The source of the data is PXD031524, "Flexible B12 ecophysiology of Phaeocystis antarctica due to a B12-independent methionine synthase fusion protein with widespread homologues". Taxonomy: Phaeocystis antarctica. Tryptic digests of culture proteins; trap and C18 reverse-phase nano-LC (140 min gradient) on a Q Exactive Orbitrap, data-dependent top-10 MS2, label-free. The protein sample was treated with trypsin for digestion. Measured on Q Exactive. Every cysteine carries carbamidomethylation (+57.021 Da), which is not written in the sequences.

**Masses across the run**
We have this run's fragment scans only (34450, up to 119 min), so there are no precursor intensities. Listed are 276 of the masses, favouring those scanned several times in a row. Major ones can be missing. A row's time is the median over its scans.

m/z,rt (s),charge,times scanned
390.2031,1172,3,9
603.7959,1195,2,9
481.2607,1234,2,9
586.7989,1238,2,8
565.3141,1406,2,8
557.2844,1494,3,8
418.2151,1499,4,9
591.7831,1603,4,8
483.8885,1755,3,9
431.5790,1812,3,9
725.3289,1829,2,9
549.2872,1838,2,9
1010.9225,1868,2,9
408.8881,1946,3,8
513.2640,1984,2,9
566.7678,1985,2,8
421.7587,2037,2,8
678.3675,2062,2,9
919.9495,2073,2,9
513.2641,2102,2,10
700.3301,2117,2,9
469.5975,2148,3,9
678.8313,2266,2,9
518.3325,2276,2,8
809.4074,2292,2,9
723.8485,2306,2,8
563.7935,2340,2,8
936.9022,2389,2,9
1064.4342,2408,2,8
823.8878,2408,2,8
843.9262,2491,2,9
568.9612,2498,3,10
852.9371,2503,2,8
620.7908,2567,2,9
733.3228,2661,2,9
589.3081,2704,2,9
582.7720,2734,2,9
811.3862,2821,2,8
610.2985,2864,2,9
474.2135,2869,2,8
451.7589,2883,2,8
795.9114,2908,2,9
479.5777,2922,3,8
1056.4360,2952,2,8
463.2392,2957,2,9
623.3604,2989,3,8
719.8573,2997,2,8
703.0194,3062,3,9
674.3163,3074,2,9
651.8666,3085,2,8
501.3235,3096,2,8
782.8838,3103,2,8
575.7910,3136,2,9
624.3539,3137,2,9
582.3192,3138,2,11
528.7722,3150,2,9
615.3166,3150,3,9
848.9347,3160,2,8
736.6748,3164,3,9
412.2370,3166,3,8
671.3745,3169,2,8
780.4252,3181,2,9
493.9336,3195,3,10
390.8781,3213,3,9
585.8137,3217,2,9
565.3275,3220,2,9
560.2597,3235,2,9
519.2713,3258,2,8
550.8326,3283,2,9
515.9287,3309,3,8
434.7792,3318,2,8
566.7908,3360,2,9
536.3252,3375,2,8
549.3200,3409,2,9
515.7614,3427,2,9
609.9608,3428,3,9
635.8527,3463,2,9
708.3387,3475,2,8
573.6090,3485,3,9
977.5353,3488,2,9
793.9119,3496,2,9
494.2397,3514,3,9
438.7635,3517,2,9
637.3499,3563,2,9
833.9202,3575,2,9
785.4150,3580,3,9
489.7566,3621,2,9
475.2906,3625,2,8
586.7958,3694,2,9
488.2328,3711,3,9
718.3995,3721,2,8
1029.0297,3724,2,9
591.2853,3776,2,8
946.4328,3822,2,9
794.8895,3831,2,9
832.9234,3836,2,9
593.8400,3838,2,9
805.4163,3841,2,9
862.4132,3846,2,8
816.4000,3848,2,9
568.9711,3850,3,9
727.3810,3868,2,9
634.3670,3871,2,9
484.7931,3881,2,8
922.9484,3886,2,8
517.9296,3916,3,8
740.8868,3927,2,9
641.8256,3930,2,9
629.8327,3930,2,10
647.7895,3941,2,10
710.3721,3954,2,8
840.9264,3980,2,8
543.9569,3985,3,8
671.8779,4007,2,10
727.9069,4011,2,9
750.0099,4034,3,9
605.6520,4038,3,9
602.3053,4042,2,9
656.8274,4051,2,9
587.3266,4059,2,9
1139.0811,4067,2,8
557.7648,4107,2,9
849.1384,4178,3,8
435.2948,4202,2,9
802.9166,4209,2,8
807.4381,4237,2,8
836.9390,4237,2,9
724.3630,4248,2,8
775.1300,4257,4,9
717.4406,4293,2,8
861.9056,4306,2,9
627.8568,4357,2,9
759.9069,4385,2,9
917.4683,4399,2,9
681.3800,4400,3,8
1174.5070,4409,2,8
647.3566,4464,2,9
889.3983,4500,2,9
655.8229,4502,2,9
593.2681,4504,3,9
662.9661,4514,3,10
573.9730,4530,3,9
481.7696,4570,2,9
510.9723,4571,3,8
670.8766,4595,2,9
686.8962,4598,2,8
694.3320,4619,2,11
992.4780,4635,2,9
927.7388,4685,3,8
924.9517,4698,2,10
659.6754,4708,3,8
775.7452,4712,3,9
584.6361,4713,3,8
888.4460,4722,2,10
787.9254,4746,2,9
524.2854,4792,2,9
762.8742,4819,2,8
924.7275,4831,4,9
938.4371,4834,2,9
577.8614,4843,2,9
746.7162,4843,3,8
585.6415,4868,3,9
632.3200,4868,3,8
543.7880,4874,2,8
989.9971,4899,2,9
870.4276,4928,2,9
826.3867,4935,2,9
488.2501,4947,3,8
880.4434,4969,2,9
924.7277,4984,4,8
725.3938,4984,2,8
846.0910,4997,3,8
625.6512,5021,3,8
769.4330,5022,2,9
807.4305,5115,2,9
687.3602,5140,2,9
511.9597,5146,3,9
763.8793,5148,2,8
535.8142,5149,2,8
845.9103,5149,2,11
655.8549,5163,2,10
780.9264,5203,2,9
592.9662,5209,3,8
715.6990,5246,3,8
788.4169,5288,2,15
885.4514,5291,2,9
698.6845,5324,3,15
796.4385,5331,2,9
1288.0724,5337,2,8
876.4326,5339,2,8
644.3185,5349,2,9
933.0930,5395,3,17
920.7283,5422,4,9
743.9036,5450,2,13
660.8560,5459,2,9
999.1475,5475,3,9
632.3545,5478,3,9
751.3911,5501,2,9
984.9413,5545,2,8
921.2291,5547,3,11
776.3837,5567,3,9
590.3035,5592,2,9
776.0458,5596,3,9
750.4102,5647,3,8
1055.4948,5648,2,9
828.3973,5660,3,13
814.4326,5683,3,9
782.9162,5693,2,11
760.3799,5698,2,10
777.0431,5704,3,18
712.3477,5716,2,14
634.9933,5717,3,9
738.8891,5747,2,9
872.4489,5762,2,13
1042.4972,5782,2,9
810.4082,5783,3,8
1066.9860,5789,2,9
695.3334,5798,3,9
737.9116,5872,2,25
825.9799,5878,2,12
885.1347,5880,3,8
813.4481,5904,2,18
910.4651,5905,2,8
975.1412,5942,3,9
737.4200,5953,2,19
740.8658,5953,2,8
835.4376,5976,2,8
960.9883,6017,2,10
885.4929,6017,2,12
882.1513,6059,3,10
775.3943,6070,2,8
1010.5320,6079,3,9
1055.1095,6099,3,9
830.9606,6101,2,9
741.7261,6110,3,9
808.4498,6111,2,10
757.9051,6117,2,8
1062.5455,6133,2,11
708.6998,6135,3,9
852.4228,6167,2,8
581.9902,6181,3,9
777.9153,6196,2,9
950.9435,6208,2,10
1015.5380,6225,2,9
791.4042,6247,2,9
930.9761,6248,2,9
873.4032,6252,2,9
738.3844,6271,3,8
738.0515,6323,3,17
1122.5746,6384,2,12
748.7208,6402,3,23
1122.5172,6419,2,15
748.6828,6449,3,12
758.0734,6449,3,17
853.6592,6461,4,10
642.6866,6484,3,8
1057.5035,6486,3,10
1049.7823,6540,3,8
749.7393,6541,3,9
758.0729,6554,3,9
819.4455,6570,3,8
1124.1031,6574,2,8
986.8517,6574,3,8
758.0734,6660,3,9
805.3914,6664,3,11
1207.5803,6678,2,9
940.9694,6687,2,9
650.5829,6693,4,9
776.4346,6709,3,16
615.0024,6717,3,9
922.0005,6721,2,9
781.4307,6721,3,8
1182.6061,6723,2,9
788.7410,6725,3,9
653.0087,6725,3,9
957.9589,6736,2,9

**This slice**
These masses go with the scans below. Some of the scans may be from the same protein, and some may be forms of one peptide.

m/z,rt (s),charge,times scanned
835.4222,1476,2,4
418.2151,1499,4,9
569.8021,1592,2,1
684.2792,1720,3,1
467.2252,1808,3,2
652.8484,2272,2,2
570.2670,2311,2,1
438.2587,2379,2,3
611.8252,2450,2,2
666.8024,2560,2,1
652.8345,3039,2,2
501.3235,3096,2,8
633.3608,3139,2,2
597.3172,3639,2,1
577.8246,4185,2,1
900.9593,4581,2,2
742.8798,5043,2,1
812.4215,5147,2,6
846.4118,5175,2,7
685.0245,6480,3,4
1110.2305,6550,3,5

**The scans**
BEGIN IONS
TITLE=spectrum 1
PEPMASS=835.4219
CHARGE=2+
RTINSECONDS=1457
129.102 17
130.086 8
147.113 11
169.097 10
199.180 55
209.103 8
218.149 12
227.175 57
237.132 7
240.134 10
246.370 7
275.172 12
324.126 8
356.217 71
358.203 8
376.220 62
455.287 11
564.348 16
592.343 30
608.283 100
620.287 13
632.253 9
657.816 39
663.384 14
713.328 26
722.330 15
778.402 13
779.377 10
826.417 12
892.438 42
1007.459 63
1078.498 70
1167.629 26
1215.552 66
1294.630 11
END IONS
Suggested sequence: LLEVHADSGKEDTGAK [very strong, 99%]
Protein: Small ribosomal subunit protein eS1 (PANT1444_LOCUS15629, A0A7S0HQA3)
Explained peaks: y1 = 147.113 | y2 = 218.149 | y3 = 275.172 | y4 = 376.220 | y6 = 620.287 | y9 = 892.438 | y10 = 1007.459 | y11 = 1078.498 | y12 = 1215.552 | y12²⁺ = 608.283 | y13²⁺ = 657.816 | y14²⁺ = 722.330 | b2 = 227.175 | b3 = 356.217 | b4 = 455.287 | b5 = 592.343 | b6 = 663.384 | b7 = 778.402 | b12 = 1294.630 | y1-H2O = 129.102 | y1-NH3 = 130.086 | y4-H2O = 358.203 | y14-H2O²⁺ = 713.328 | a2 = 199.180 | a5 = 564.348 | parent-H2O²⁺ = 826.417 | internal-HA = 209.103 | internal-VH = 237.132

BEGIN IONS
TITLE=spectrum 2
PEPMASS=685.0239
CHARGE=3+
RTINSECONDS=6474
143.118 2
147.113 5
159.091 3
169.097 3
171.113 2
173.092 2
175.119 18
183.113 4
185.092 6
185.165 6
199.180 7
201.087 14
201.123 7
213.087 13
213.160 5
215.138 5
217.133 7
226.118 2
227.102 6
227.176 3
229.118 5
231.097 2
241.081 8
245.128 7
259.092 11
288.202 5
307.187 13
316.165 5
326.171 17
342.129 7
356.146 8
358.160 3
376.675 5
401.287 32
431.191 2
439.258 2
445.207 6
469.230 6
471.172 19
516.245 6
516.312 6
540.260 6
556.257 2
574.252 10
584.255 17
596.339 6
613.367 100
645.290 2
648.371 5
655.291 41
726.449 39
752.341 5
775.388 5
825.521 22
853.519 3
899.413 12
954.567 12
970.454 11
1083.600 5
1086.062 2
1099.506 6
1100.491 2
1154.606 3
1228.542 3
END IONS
Suggested sequence: DPEEIAPFAEEVLPDLIR [very strong, 98%]
Protein: ABC transporter domain-containing protein (PANT1444_LOCUS2850, A0A7S0E200)
Explained peaks: y1 = 175.119 | y2 = 288.202 | y3 = 401.287 | y4 = 516.312 | y5 = 613.367 | y5²⁺ = 307.187 | y6 = 726.449 | y7 = 825.521 | y8 = 954.567 | y9 = 1083.600 | b2 = 213.087 | b3 = 342.129 | b4 = 471.172 | b5 = 584.255 | b6 = 655.291 | b7 = 752.341 | b8 = 899.413 | b9 = 970.454 | b10 = 1099.506 | b11 = 1228.542 | y5-NH3 = 596.339 | a2 = 185.092 | a5 = 556.257 | internal-AP = 169.097 | internal-AE-CO = 173.092 | internal-VL-CO = 185.165 | internal-LI-CO = 199.180 | internal-AE = 201.087 | internal-EV-CO = 201.123 | internal-VL = 213.160 | internal-PF-CO = 217.133 | internal-PE = 227.102 | internal-LI = 227.176 | internal-EV = 229.118 | internal-EE-CO = 231.097 | internal-EE-H2O = 241.081 | internal-PF = 245.128 | internal-EE = 259.092 | internal-APF = 316.165 | internal-LPD = 326.171 | internal-PEE = 356.146 | internal-EEV = 358.160 | internal-EVLP = 439.258 | internal-PFAE = 445.207 | internal-PEEI = 469.230 | internal-PFAEE = 574.252

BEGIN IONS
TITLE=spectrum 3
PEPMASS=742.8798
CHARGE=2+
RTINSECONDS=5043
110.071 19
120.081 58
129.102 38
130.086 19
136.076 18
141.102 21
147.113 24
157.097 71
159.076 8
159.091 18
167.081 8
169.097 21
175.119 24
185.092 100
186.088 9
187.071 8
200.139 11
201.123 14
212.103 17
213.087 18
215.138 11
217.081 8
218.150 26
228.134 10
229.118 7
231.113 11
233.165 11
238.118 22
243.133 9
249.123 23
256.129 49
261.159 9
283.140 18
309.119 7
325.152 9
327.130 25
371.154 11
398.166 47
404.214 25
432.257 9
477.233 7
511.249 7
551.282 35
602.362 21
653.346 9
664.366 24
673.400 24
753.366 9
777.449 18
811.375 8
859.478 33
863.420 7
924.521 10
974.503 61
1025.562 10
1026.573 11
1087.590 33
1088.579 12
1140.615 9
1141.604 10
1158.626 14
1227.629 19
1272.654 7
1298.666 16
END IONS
Suggested sequence: DPNAIDWAGLGLSR [very strong, 99%]
Protein: Uncharacterized protein (PANT1444_LOCUS481, A0A7S0H8E7)
Explained peaks: y1 = 175.119 | y4 = 432.257 | y6 = 602.362 | y7 = 673.400 | y8 = 859.478 | y9 = 974.503 | y10 = 1087.590 | y11 = 1158.626 | b2 = 213.087 | b3 = 327.130 | b4 = 398.166 | b5 = 511.249 | y11-H2O = 1140.615 | y11-NH3 = 1141.604 | b3-H2O = 309.119 | a2 = 185.092 | internal-GLG = 228.134 | internal-PNA = 283.140 | imm W = 159.091
Probably mixed in: SPASDTFIIFGEAK, charge 2, m/z 741.88; its peaks: y1 = 147.113 | y2 = 218.150 | b3 = 256.129 | y4 = 404.214 | y5 = 551.282 | y6 = 664.366 | y7 = 777.449 | y8 = 924.521 | y9 = 1025.562 | y11 = 1227.629 | y12 = 1298.666

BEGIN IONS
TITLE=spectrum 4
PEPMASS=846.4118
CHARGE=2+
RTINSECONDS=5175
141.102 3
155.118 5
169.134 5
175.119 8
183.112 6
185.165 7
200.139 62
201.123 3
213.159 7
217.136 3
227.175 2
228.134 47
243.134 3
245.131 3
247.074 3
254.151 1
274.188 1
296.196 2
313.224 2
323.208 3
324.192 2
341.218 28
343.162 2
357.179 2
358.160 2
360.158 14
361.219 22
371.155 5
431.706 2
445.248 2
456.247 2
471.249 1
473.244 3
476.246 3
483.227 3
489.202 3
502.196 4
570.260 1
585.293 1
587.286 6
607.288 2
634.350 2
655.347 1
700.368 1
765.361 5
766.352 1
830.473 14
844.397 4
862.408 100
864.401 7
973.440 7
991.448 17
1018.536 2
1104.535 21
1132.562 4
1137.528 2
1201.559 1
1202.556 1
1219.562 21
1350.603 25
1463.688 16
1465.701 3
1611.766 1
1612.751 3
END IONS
Suggested sequence: not identified
Some peaks fit a peptide that may have been co-isolated: NILMDLEPGTMDSVR, charge 2, m/z 845.91; its peaks: y1 = 175.119 | b2 = 228.134 | y2 = 274.188 | b3 = 341.218 | y3 = 361.219 | y4 = 476.246 | b5 = 587.286 | y5 = 607.288 | b6 = 700.368 | y7 = 765.361 | y8 = 862.408 | y9 = 991.448 | y10 = 1104.535 | y11 = 1219.562 | y12 = 1350.603 | y13 = 1463.688

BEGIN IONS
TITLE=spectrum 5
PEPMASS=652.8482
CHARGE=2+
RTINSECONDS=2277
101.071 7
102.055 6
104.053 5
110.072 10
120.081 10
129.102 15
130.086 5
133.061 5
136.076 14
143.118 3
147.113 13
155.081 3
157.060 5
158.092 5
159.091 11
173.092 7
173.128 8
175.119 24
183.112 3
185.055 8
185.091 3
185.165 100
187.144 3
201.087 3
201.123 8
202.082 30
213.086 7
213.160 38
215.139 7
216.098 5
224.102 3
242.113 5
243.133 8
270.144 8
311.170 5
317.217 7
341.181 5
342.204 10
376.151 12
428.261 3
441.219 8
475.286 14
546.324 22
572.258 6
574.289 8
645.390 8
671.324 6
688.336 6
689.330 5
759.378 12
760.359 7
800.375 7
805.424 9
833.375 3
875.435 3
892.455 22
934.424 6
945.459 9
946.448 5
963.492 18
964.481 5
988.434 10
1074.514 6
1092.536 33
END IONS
Suggested sequence: VIEASCVAGTGLK [very strong, 99%]
Protein: histidine kinase (PANT1444_LOCUS18853, A0A7S0I051)
Explained peaks: y1 = 147.113 | y3 = 317.217 | y5 = 475.286 | y6 = 546.324 | y7 = 645.390 | y8 = 805.424 | y9 = 892.455 | y10 = 963.492 | y11 = 1092.536 | b2 = 213.160 | b3 = 342.204 | b7 = 759.378 | y1-H2O = 129.102 | y1-NH3 = 130.086 | y9-NH3 = 875.435 | y11-H2O = 1074.514 | a2 = 185.165 | internal-EA-CO = 173.092 | internal-EA = 201.087 | internal-IE-CO = 215.139 | internal-GTG = 216.098 | internal-IE = 243.133 | imm E = 102.055

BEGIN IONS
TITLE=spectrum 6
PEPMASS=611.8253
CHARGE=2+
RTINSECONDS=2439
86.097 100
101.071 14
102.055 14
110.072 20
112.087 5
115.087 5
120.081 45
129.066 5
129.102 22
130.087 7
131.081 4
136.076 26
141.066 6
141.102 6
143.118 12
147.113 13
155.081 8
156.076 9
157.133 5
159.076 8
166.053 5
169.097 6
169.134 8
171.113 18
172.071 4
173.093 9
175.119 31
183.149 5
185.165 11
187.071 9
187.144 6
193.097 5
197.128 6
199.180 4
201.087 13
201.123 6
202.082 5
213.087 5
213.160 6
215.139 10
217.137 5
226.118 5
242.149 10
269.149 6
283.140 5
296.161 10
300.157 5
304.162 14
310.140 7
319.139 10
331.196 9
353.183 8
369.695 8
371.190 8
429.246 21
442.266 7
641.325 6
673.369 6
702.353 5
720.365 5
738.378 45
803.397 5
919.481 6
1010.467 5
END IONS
Suggested sequence: EALGLPPDPNAK as its M+1 isotope [strong, 90%]
Protein: Uncharacterized protein (PANT1444_LOCUS481, A0A7S0H8E7)
Explained peaks: y1 = 147.113 | y4 = 429.246 | y6 = 641.325 | y7 = 738.378 | y7²⁺ = 369.695 | b2 = 201.087 | b4 = 371.190 | y1-H2O = 129.102 | y1-NH3 = 130.087 | y2-NH3 = 201.123 | y7-H2O = 720.365 | b3-H2O = 296.161 | b4-H2O = 353.183 | a1 = 102.055 | a2 = 173.093 | internal-ALG = 242.149 | internal-PNA = 283.140 | internal-PPD = 310.140 | imm L/I = 86.097

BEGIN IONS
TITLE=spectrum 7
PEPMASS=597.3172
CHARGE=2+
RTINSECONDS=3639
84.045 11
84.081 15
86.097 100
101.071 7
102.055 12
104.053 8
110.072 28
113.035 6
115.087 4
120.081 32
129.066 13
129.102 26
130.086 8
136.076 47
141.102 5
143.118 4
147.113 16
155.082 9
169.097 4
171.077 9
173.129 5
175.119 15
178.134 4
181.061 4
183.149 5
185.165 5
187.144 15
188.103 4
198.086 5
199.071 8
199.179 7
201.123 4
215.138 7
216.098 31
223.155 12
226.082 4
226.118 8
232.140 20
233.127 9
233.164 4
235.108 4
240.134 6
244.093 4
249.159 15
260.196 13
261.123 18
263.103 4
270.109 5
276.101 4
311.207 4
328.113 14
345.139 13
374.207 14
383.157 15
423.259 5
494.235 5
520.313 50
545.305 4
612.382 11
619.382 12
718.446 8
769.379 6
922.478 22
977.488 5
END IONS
Suggested sequence: TNEMVVPYLK [very strong, 99%]
Protein: ABC transporter domain-containing protein (PANT1444_LOCUS2850, A0A7S0E200)
Explained peaks: y1 = 147.113 | y2 = 260.196 | y3 = 423.259 | y4 = 520.313 | y5 = 619.382 | y6 = 718.446 | b2 = 216.098 | b3 = 345.139 | y1-H2O = 129.102 | y1-NH3 = 130.086 | b2-H2O = 198.086 | b2-NH3 = 199.071 | b3-NH3 = 328.113 | a2 = 188.103 | internal-NE-H2O = 226.082 | internal-PY-CO = 233.127 | internal-NE = 244.093 | internal-PY = 261.123 | internal-PYL = 374.207 | imm E-H2O = 84.045 | imm K-NH3 = 84.081 | imm L/I = 86.097 | imm E = 102.055 | imm M = 104.053 | imm Y = 136.076

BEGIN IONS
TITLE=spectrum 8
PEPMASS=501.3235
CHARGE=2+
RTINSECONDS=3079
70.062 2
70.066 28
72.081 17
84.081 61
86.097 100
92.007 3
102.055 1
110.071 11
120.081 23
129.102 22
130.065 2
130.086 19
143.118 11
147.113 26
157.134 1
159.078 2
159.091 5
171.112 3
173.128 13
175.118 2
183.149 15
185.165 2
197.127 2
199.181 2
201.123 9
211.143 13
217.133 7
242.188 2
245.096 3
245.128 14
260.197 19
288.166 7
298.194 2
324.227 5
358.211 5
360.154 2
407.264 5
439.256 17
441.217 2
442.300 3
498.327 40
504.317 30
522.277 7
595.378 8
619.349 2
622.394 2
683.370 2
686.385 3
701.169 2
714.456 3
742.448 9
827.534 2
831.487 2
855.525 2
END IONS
Suggested sequence: K[Trimethyl]VLDPFLK [moderate, 80%]; alternatively none of these [very weak, 20%]
Protein: Small ribosomal subunit protein eS1 (PANT1444_LOCUS15629, A0A7S0HQA3), if the peptide is right
Explained peaks: y1 = 147.113 | y2 = 260.197 | y3 = 407.264 | y4 = 504.317 | y5 = 619.349 | b4 = 498.327 | b5 = 595.378 | b5²⁺ = 298.194 | b6 = 742.448 | b7 = 855.525 | y1-H2O = 129.102 | y1-NH3 = 130.086 | a6 = 714.456 | a7 = 827.534 | internal-PF-CO = 217.133 | internal-PF = 245.128 | internal-PFL = 358.211 | internal-DPF = 360.154 | imm P = 70.066 | imm V = 72.081 | imm K-NH3 = 84.081 | imm L/I = 86.097 | imm F = 120.081

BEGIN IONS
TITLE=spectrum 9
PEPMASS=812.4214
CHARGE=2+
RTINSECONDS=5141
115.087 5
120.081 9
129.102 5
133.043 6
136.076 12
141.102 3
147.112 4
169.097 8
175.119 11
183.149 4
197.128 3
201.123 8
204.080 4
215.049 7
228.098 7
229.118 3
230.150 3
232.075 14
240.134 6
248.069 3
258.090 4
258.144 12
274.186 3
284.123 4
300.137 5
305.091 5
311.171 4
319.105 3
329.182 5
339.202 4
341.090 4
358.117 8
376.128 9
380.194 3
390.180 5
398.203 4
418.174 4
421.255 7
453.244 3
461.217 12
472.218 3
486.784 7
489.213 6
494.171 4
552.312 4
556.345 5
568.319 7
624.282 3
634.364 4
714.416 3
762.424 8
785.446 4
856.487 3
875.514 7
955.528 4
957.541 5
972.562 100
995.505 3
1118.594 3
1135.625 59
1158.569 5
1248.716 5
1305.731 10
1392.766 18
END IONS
Suggested sequence: ACSGIYPLQNVFVR [very strong, 99%]
Protein: Small ribosomal subunit protein eS1 (PANT1444_LOCUS15629, A0A7S0HQA3)
Explained peaks: y1 = 175.119 | y2 = 274.186 | y3 = 421.255 | y5 = 634.364 | y6 = 762.424 | y7 = 875.514 | y8 = 972.562 | y8²⁺ = 486.784 | y9 = 1135.625 | y9²⁺ = 568.319 | y10 = 1248.716 | y11 = 1305.731 | y12 = 1392.766 | b2 = 232.075 | b3 = 319.105 | b4 = 376.128 | b5 = 489.213 | y8-NH3 = 955.528 | y9-NH3 = 1118.594 | b4-H2O = 358.117 | a2 = 204.080 | a5 = 461.217 | internal-SGI-H2O = 240.134 | internal-CS = 248.069 | internal-SGI = 258.144 | internal-CSG = 305.091 | internal-PLQ = 339.202 | internal-CSGI = 418.174 | internal-PLQN = 453.244 | internal-PLQNV = 552.312 | imm F = 120.081 | imm C(cam) = 133.043 | imm Y = 136.076

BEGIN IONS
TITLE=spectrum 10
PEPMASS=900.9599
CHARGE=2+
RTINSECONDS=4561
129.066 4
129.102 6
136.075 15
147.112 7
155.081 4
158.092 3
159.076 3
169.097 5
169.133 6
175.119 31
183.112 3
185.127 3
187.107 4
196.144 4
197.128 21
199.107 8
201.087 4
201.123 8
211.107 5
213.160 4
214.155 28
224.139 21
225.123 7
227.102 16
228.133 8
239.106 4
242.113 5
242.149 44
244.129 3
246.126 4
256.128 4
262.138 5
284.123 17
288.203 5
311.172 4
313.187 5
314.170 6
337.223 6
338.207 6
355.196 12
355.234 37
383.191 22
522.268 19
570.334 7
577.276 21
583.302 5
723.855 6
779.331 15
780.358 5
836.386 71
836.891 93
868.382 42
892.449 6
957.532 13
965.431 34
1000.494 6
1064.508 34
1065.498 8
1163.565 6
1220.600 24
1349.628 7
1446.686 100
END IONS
Suggested sequence: QLLPEGVVSVSDCELR [very strong, 99%]
Protein: indole-3-glycerol-phosphate synthase (PANT1444_LOCUS21489, A0A7S0NGD6)
Explained peaks: y1 = 175.119 | y2 = 288.203 | y4 = 577.276 | y6 = 779.331 | y8 = 965.431 | y9 = 1064.508 | y10 = 1163.565 | y11 = 1220.600 | y12 = 1349.628 | y13 = 1446.686 | y13²⁺ = 723.855 | b2 = 242.149 | b3 = 355.234 | y1-NH3 = 158.092 | b2-H2O = 224.139 | b2-NH3 = 225.123 | b3-H2O = 337.223 | b3-NH3 = 338.207 | a2 = 214.155 | parent-NH3²⁺ = 892.449 | internal-VS-H2O = 169.097 | internal-VS = 187.107 | internal-PE-CO = 199.107 | internal-PE = 227.102 | internal-PEG = 284.123 | internal-PEGV = 383.191

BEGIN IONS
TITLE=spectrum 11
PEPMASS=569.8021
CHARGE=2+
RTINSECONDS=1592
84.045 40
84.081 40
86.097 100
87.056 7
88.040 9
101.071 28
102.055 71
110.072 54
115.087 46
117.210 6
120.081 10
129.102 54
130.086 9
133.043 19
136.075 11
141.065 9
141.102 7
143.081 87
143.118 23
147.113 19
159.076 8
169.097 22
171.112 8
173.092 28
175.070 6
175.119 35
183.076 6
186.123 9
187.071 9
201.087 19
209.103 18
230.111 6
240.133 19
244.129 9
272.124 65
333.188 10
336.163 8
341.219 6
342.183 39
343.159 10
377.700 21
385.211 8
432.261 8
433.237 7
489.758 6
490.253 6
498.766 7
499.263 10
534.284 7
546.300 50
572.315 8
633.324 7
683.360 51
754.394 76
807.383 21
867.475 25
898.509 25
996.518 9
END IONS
Suggested sequence: AAEIAHNVSAR [very strong, 99%]
Protein: Ribosomal protein L32 (PANT1444_LOCUS13770, A0A7S0EVQ0)
Explained peaks: y1 = 175.119 | y3 = 333.188 | y4 = 432.261 | y5 = 546.300 | y6 = 683.360 | y6²⁺ = 342.183 | y7 = 754.394 | y7²⁺ = 377.700 | y8 = 867.475 | y9 = 996.518 | y9²⁺ = 498.766 | y10²⁺ = 534.284 | b2 = 143.081 | b3 = 272.124 | b4 = 385.211 | y9-H2O²⁺ = 489.758 | y9-NH3²⁺ = 490.253 | a2 = 115.087 | a3 = 244.129 | internal-SA-H2O = 141.065 | internal-SA = 159.076 | internal-AE-CO = 173.092 | internal-AE-H2O = 183.076 | internal-AE = 201.087 | internal-AH = 209.103 | imm E-H2O = 84.045 | imm L/I = 86.097 | imm N = 87.056 | imm E = 102.055 | imm H = 110.072

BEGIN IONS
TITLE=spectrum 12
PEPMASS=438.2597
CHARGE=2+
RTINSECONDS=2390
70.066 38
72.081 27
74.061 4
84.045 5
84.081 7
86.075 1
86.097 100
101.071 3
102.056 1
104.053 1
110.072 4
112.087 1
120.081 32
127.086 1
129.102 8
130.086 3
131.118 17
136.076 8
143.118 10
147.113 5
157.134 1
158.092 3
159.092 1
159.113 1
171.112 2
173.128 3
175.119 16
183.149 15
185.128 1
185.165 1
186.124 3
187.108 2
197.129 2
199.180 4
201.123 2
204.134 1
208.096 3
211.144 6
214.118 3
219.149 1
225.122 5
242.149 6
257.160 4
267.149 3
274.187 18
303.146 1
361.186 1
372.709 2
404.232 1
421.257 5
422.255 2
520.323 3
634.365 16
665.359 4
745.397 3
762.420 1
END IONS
Relative to scan 9, this peptide measures about 748.32 Da lighter. Shared peaks include scan 9's y1, y2, y3, y5 and y6.
Suggested sequence: LQNVFVR [very strong, 99%]
Protein: Small ribosomal subunit protein eS1 (PANT1444_LOCUS15629, A0A7S0HQA3)
Explained peaks: y1 = 175.119 | y2 = 274.187 | y3 = 421.257 | y4 = 520.323 | y5 = 634.365 | y6 = 762.420 | b2 = 242.149 | y1-NH3 = 158.092 | y2-NH3 = 257.160 | y3-NH3 = 404.232 | y6-NH3 = 745.397 | b2-NH3 = 225.122 | internal-NV-CO = 186.124 | internal-NV = 214.118 | internal-NVF = 361.186 | imm V = 72.081 | imm Q-NH3 = 84.045 | imm L/I = 86.097 | imm Q = 101.071 | imm R-NH3 = 112.087 | imm F = 120.081

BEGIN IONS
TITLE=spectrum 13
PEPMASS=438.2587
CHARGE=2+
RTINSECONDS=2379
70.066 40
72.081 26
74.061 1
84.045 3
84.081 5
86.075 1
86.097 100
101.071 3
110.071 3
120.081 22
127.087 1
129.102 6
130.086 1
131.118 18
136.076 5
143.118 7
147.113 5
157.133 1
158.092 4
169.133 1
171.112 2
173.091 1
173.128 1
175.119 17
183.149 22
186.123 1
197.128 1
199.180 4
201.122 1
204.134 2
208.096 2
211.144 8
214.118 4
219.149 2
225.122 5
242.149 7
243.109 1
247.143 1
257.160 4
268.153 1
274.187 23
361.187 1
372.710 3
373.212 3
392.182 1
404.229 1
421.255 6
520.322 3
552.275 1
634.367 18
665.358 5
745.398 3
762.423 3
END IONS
Same precursor as scan 12 and at about the same time. Recurring here: scan 12's b2, y1, y2, y3, y4, y5 and y6.
Suggested sequence: LQNVFVR [very strong, 99%]
Protein: Small ribosomal subunit protein eS1 (PANT1444_LOCUS15629, A0A7S0HQA3)
Explained peaks: y1 = 175.119 | y2 = 274.187 | y3 = 421.255 | y4 = 520.322 | y5 = 634.367 | y6 = 762.423 | b2 = 242.149 | y1-NH3 = 158.092 | y2-NH3 = 257.160 | y3-NH3 = 404.229 | y6-NH3 = 745.398 | b2-NH3 = 225.122 | internal-NV-CO = 186.123 | internal-NV = 214.118 | internal-VF-CO = 219.149 | internal-QN = 243.109 | internal-VF = 247.143 | internal-NVF = 361.187 | imm V = 72.081 | imm Q-NH3 = 84.045 | imm L/I = 86.097 | imm Q = 101.071 | imm F = 120.081

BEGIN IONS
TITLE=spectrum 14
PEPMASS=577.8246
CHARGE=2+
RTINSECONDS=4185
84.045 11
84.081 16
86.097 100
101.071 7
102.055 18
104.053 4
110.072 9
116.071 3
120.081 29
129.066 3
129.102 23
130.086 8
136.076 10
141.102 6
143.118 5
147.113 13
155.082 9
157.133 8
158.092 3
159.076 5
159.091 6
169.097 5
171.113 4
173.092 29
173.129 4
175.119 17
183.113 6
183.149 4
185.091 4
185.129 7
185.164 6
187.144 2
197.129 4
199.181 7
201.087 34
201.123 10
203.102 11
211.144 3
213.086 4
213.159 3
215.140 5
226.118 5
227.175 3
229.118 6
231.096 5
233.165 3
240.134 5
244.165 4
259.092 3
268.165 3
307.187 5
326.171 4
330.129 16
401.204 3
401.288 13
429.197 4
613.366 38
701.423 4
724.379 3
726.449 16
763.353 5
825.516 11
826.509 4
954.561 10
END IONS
Relative to scan 2, this peptide measures about 898.42 Da lighter. Shared peaks include scan 2's y1, y3, y5, y5²⁺, y6, y7 and y8. Shifted by that mass: that scan's b10 to 201.087 (b2 here), b11 to 330.129 (b3 here).
Suggested sequence: AEEVLPDLIR [very strong, 99%]
Protein: ABC transporter domain-containing protein (PANT1444_LOCUS2850, A0A7S0E200)
Explained peaks: y1 = 175.119 | y3 = 401.288 | y5 = 613.366 | y5²⁺ = 307.187 | y6 = 726.449 | y7 = 825.516 | y8 = 954.561 | b2 = 201.087 | b3 = 330.129 | b4 = 429.197 | y1-NH3 = 158.092 | a2 = 173.092 | a4 = 401.204 | internal-LP-CO = 183.149 | internal-PD-CO = 185.091 | internal-VL-CO = 185.164 | internal-LI-CO = 199.181 | internal-EV-CO = 201.123 | internal-LP = 211.144 | internal-PD = 213.086 | internal-VL = 213.159 | internal-LI = 227.175 | internal-EV = 229.118 | internal-EE-CO = 231.096 | internal-EE = 259.092 | internal-LPD = 326.171 | imm E-H2O = 84.045 | imm L/I = 86.097 | imm E = 102.055

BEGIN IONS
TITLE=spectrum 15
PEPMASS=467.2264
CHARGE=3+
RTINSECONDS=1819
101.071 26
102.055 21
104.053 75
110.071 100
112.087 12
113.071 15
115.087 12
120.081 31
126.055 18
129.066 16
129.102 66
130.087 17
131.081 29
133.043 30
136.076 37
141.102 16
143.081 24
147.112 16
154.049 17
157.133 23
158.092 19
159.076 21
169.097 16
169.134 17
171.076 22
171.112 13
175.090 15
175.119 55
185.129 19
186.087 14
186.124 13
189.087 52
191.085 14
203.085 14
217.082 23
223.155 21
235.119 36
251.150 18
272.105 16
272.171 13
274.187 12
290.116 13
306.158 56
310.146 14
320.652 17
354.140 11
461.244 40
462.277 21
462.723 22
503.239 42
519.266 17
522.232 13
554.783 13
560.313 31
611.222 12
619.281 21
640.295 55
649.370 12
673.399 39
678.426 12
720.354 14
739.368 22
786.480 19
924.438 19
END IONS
Suggested sequence: ISHELSNPTDMR [strong, 90%]
Protein: ATP-grasp domain-containing protein (PANT1444_LOCUS1852, A0A7S0H792)
Explained peaks: y1 = 175.119 | y2 = 306.158 | y4 = 522.232 | y5 = 619.281 | y5²⁺ = 310.146 | y1-NH3 = 158.092 | internal-SHE = 354.140 | imm E = 102.055 | imm M = 104.053 | imm H = 110.071 | imm R-NH3 = 112.087
Probably mixed in: SECPHIIVGTAGR, charge 3, m/z 466.24; its peaks: b2 = 217.082 | y5 = 461.244 | y6 = 560.313 | b5 = 611.222 | y7 = 673.399 | y8 = 786.480

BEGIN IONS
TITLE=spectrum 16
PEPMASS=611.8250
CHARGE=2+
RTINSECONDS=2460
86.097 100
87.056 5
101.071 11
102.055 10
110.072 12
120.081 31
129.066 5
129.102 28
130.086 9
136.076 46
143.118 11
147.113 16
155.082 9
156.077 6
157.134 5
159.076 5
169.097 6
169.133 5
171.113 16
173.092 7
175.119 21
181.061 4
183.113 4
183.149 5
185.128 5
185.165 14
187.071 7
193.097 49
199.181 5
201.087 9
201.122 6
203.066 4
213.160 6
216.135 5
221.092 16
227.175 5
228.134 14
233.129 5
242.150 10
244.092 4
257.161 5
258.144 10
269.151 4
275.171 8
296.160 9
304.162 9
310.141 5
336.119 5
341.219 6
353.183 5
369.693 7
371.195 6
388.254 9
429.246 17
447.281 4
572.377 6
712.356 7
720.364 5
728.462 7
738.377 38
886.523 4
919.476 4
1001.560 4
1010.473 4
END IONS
Suggested sequence: EALGLPPDPNAK as its M+1 isotope [moderate, 65%]; alternatively none of these [very weak, 35%]
Protein: Uncharacterized protein (PANT1444_LOCUS481, A0A7S0H8E7), if the peptide is right
Explained peaks: y1 = 147.113 | y4 = 429.246 | y7 = 738.377 | y7²⁺ = 369.693 | b2 = 201.087 | b4 = 371.195 | y1-H2O = 129.102 | y1-NH3 = 130.086 | y2-NH3 = 201.122 | y7-H2O = 720.364 | b3-H2O = 296.160 | b4-H2O = 353.183 | a1 = 102.055 | a2 = 173.092 | internal-ALG = 242.150 | internal-PPD = 310.141 | imm L/I = 86.097 | imm N = 87.056

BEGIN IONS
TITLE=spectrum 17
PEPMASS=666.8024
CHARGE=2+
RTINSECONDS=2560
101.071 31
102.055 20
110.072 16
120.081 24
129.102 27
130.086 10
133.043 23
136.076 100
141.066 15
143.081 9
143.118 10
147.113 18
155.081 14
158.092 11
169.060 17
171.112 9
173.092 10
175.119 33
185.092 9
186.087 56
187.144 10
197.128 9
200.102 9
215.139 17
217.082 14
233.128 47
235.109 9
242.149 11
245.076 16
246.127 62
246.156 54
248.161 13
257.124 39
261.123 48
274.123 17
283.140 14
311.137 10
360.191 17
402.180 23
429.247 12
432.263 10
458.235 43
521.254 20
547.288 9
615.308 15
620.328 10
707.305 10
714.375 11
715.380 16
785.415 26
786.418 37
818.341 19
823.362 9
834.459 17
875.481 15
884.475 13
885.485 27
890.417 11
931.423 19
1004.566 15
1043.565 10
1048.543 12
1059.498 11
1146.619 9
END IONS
Suggested sequence: CLQLMNDPDAR [strong, 90%]
Protein: Uncharacterized protein (PANT1444_LOCUS13076, A0A7S0EXK0)
Explained peaks: y1 = 175.119 | y2 = 246.156 | y4 = 458.235 | y7 = 818.341 | y8 = 931.423 | y9 = 1059.498 | b2 = 274.123 | b3 = 402.180 | y1-NH3 = 158.092 | a1 = 133.043 | a2 = 246.127 | imm Q = 101.071

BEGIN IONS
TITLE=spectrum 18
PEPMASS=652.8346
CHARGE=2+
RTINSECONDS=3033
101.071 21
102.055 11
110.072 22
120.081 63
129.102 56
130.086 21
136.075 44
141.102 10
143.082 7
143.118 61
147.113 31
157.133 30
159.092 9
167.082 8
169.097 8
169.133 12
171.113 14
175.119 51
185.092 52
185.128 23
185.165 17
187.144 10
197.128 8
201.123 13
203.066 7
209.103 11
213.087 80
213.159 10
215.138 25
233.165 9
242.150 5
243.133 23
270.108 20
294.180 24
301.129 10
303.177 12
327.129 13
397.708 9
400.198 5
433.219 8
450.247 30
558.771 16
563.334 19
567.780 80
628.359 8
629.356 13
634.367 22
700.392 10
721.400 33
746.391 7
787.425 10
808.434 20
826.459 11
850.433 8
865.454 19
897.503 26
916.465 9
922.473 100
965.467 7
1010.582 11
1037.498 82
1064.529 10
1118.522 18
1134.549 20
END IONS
Suggested sequence: GLPDGGSSAIFQR [very strong, 99%]
Protein: histidine kinase (PANT1444_LOCUS18853, A0A7S0I051)
Explained peaks: y1 = 175.119 | y2 = 303.177 | y3 = 450.247 | y4 = 563.334 | y5 = 634.367 | y6 = 721.400 | y7 = 808.434 | y8 = 865.454 | y9 = 922.473 | y10 = 1037.498 | y11 = 1134.549 | y11²⁺ = 567.780 | b2 = 171.113 | y3-NH3 = 433.219 | y11-H2O²⁺ = 558.771 | a2 = 143.118 | internal-AI-CO = 157.133 | internal-PD-CO = 185.092 | internal-AI = 185.128 | internal-PD = 213.087 | internal-PDG = 270.108 | internal-PDGG = 327.129 | imm Q = 101.071 | imm F = 120.081

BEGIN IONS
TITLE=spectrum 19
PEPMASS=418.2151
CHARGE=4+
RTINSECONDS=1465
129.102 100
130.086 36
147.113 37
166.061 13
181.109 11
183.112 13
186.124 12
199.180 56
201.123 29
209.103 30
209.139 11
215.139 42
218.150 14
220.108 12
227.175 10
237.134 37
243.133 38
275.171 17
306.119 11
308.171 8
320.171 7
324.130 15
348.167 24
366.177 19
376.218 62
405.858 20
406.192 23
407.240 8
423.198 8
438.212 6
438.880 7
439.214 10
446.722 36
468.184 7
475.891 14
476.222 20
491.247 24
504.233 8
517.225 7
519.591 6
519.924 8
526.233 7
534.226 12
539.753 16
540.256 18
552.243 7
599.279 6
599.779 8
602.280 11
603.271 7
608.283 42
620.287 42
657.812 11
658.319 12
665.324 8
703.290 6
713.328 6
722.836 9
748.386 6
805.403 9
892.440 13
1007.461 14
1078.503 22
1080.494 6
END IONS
Same neutral mass as scan 1, in a different charge state and at about the same time. Shared peaks include scan 1's y3, y4, y6, y9, y10, y11, y12²⁺ and y13²⁺.
Suggested sequence: LLEVHADSGKEDTGAK [very strong, 99%]
Protein: Small ribosomal subunit protein eS1 (PANT1444_LOCUS15629, A0A7S0HQA3)
Explained peaks: y1 = 147.113 | y2 = 218.150 | y3 = 275.171 | y4 = 376.218 | y5 = 491.247 | y6 = 620.287 | y7 = 748.386 | y8 = 805.403 | y9 = 892.440 | y9²⁺ = 446.722 | y10 = 1007.461 | y10²⁺ = 504.233 | y11 = 1078.503 | y11²⁺ = 539.753 | y12²⁺ = 608.283 | y12³⁺ = 405.858 | y13²⁺ = 657.812 | y13³⁺ = 438.880 | y15³⁺ = 519.591 | b2 = 227.175 | y1-H2O = 129.102 | y1-NH3 = 130.086 | y2-NH3 = 201.123 | y6-H2O = 602.280 | y7-NH3²⁺ = 366.177 | y9-NH3²⁺ = 438.212 | y12-H2O²⁺ = 599.279 | y14-H2O²⁺ = 713.328 | a2 = 199.180 | internal-HA-CO = 181.109 | internal-GK = 186.124 | internal-HA = 209.103 | internal-VH-CO = 209.139 | internal-LE-CO = 215.139 | internal-VH = 237.134 | internal-LE = 243.133 | internal-VHA = 308.171 | internal-HAD = 324.130 | internal-VHAD = 423.198 | y12³⁺ M+1 = 406.192 | y13³⁺ M+1 = 439.214 | y15³⁺ M+1 = 519.924 | y11²⁺ M+1 = 540.256 | y12-H2O²⁺ M+1 = 599.779 | y13²⁺ M+1 = 658.319

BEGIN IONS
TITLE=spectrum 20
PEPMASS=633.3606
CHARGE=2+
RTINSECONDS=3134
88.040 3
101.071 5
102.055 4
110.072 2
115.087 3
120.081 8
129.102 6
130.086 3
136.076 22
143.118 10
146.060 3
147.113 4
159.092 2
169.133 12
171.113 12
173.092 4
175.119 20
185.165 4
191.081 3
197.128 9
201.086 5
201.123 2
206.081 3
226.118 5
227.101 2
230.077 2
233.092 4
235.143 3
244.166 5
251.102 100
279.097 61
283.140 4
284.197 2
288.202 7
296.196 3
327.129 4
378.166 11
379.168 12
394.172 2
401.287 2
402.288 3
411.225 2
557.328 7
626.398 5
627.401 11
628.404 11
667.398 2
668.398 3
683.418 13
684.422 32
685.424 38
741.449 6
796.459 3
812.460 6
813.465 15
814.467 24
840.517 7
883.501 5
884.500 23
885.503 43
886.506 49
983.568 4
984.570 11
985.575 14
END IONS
Suggested sequence: NDPVVLAPEIAK [strong, 90%]
Protein: ATP-grasp domain-containing protein (PANT1444_LOCUS1852, A0A7S0H792)
Explained peaks: y1 = 147.113 | y5 = 557.328 | y7 = 741.449 | y8 = 840.517 | b2 = 230.077 | b3 = 327.129 | y1-H2O = 129.102 | y1-NH3 = 130.086 | y2-NH3 = 201.123 | imm D = 88.040 | imm E = 102.055

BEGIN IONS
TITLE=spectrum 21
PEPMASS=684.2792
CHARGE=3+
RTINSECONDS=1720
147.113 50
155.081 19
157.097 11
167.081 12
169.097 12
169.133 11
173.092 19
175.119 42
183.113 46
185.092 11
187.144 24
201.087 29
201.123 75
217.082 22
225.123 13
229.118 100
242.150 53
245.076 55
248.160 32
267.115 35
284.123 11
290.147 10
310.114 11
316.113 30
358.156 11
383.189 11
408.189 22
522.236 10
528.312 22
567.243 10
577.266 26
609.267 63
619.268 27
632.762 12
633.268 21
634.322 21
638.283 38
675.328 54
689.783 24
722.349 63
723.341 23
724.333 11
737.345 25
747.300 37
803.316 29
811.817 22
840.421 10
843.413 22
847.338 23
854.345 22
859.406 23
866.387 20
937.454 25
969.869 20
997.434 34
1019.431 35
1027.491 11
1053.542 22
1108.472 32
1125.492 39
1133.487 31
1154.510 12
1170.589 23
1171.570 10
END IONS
Suggested sequence: LDEAEDNMNCHLSNCTK [very strong, 99%]
Protein: Small nuclear ribonucleoprotein Sm D3 (PANT1444_LOCUS21722, A0A7S0I635)
Explained peaks: y1 = 147.113 | y2 = 248.160 | y3 = 408.189 | y4 = 522.236 | y5 = 609.267 | y6 = 722.349 | y7 = 859.406 | y8 = 1019.431 | y9 = 1133.487 | y9²⁺ = 567.243 | y10²⁺ = 632.762 | y11²⁺ = 689.783 | y12²⁺ = 747.300 | y13²⁺ = 811.817 | y14²⁺ = 847.338 | b2 = 229.118 | b3 = 358.156 | y13-NH3²⁺ = 803.316 | a2 = 201.123 | internal-DEA = 316.113

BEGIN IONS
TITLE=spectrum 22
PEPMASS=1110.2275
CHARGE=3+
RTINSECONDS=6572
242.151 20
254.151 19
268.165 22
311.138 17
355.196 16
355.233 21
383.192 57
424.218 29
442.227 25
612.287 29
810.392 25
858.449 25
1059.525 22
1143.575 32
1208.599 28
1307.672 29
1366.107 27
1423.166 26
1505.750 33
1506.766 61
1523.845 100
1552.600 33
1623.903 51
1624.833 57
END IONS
Suggested sequence: no confident match

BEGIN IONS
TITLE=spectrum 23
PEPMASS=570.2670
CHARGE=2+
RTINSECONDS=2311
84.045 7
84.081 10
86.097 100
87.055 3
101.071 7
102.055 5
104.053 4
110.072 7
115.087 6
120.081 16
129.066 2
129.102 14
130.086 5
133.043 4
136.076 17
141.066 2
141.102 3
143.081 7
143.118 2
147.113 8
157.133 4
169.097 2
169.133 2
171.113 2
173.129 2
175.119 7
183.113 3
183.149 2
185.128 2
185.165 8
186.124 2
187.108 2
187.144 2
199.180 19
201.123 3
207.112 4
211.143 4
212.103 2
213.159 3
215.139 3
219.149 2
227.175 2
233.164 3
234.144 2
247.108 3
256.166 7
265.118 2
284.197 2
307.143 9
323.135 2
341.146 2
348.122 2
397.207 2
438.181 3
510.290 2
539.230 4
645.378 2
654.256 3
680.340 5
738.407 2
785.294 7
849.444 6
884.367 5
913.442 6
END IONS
Suggested sequence: AAIVMDTMCK [very strong, 99%]
Protein: ABC transporter domain-containing protein (PANT1444_LOCUS2850, A0A7S0E200)
Explained peaks: y1 = 147.113 | y2 = 307.143 | y3 = 438.181 | y4 = 539.230 | y5 = 654.256 | y6 = 785.294 | y7 = 884.367 | b2 = 143.081 | b3 = 256.166 | y1-H2O = 129.102 | y1-NH3 = 130.086 | a2 = 115.087 | internal-AI-CO = 157.133 | internal-AI = 185.128 | internal-IV-CO = 185.165 | internal-IV = 213.159 | internal-AIV = 284.197 | internal-MDT = 348.122 | imm K-NH3 = 84.081 | imm L/I = 86.097 | imm M = 104.053 | imm C(cam) = 133.043

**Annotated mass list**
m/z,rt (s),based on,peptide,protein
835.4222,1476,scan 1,LLEVHADSGKEDTGAK,Small ribosomal subunit protein eS1 (A0A7S0HQA3)
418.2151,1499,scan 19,LLEVHADSGKEDTGAK,Small ribosomal subunit protein eS1 (A0A7S0HQA3)
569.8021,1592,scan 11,AAEIAHNVSAR,Ribosomal protein L32 (A0A7S0EVQ0)
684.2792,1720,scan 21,LDEAEDNMNCHLSNCTK,Small nuclear ribonucleoprotein Sm D3 (A0A7S0I635)
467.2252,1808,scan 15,ISHELSNPTDMR,ATP-grasp domain-containing protein (A0A7S0H792)
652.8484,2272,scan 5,VIEASCVAGTGLK,histidine kinase (A0A7S0I051)
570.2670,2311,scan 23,AAIVMDTMCK,ABC transporter domain-containing protein (A0A7S0E200)
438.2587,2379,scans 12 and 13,LQNVFVR,Small ribosomal subunit protein eS1 (A0A7S0HQA3)
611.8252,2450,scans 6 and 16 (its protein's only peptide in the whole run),EALGLPPDPNAK as its M+1 isotope,Uncharacterized protein (A0A7S0H8E7) (rests on one peptide)
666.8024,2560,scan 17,CLQLMNDPDAR,Uncharacterized protein (A0A7S0EXK0)
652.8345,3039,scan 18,GLPDGGSSAIFQR,histidine kinase (A0A7S0I051)
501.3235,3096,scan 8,K[Trimethyl]VLDPFLK (uncertain),"Small ribosomal subunit protein eS1 (A0A7S0HQA3), if the peptide is right"
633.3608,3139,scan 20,NDPVVLAPEIAK,ATP-grasp domain-containing protein (A0A7S0H792)
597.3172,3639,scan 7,TNEMVVPYLK,ABC transporter domain-containing protein (A0A7S0E200)
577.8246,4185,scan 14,AEEVLPDLIR,ABC transporter domain-containing protein (A0A7S0E200)
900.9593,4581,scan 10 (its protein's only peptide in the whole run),QLLPEGVVSVSDCELR,indole-3-glycerol-phosphate synthase (A0A7S0NGD6) (rests on one peptide)
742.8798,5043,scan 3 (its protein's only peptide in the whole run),DPNAIDWAGLGLSR,Uncharacterized protein (A0A7S0H8E7) (rests on one peptide)
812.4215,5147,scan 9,ACSGIYPLQNVFVR,Small ribosomal subunit protein eS1 (A0A7S0HQA3)
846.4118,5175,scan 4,unknown,-
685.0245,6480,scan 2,DPEEIAPFAEEVLPDLIR,ABC transporter domain-containing protein (A0A7S0E200)
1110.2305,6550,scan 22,unknown,-

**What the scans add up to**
- Scans 1, 9, 12, 13 and 19: 3 peptides of Small ribosomal subunit protein eS1 (PANT1444_LOCUS15629, A0A7S0HQA3). These scans cover residues 200-213 and 228-243 of its 259 residues. Scan 8 may belong here too.
- Scans 2, 7, 14 and 23: 4 peptides of ABC transporter domain-containing protein (PANT1444_LOCUS2850, A0A7S0E200). These scans cover residues 265-274, 278-295 and 372-381 of its 566 residues.
- Scans 3 and 6: 2 peptides of Uncharacterized protein (PANT1444_LOCUS481, A0A7S0H8E7). These scans cover residues 45-70 of its 113 residues. Scan 16 may belong here too.
- Scans 5 and 18: 2 peptides of histidine kinase (PANT1444_LOCUS18853, A0A7S0I051). These scans cover residues 477-489 and 661-673 of its 802 residues.
- Scans 15 and 20: 2 peptides of ATP-grasp domain-containing protein (PANT1444_LOCUS1852, A0A7S0H792). These scans cover residues 250-261 and 378-389 of its 446 residues.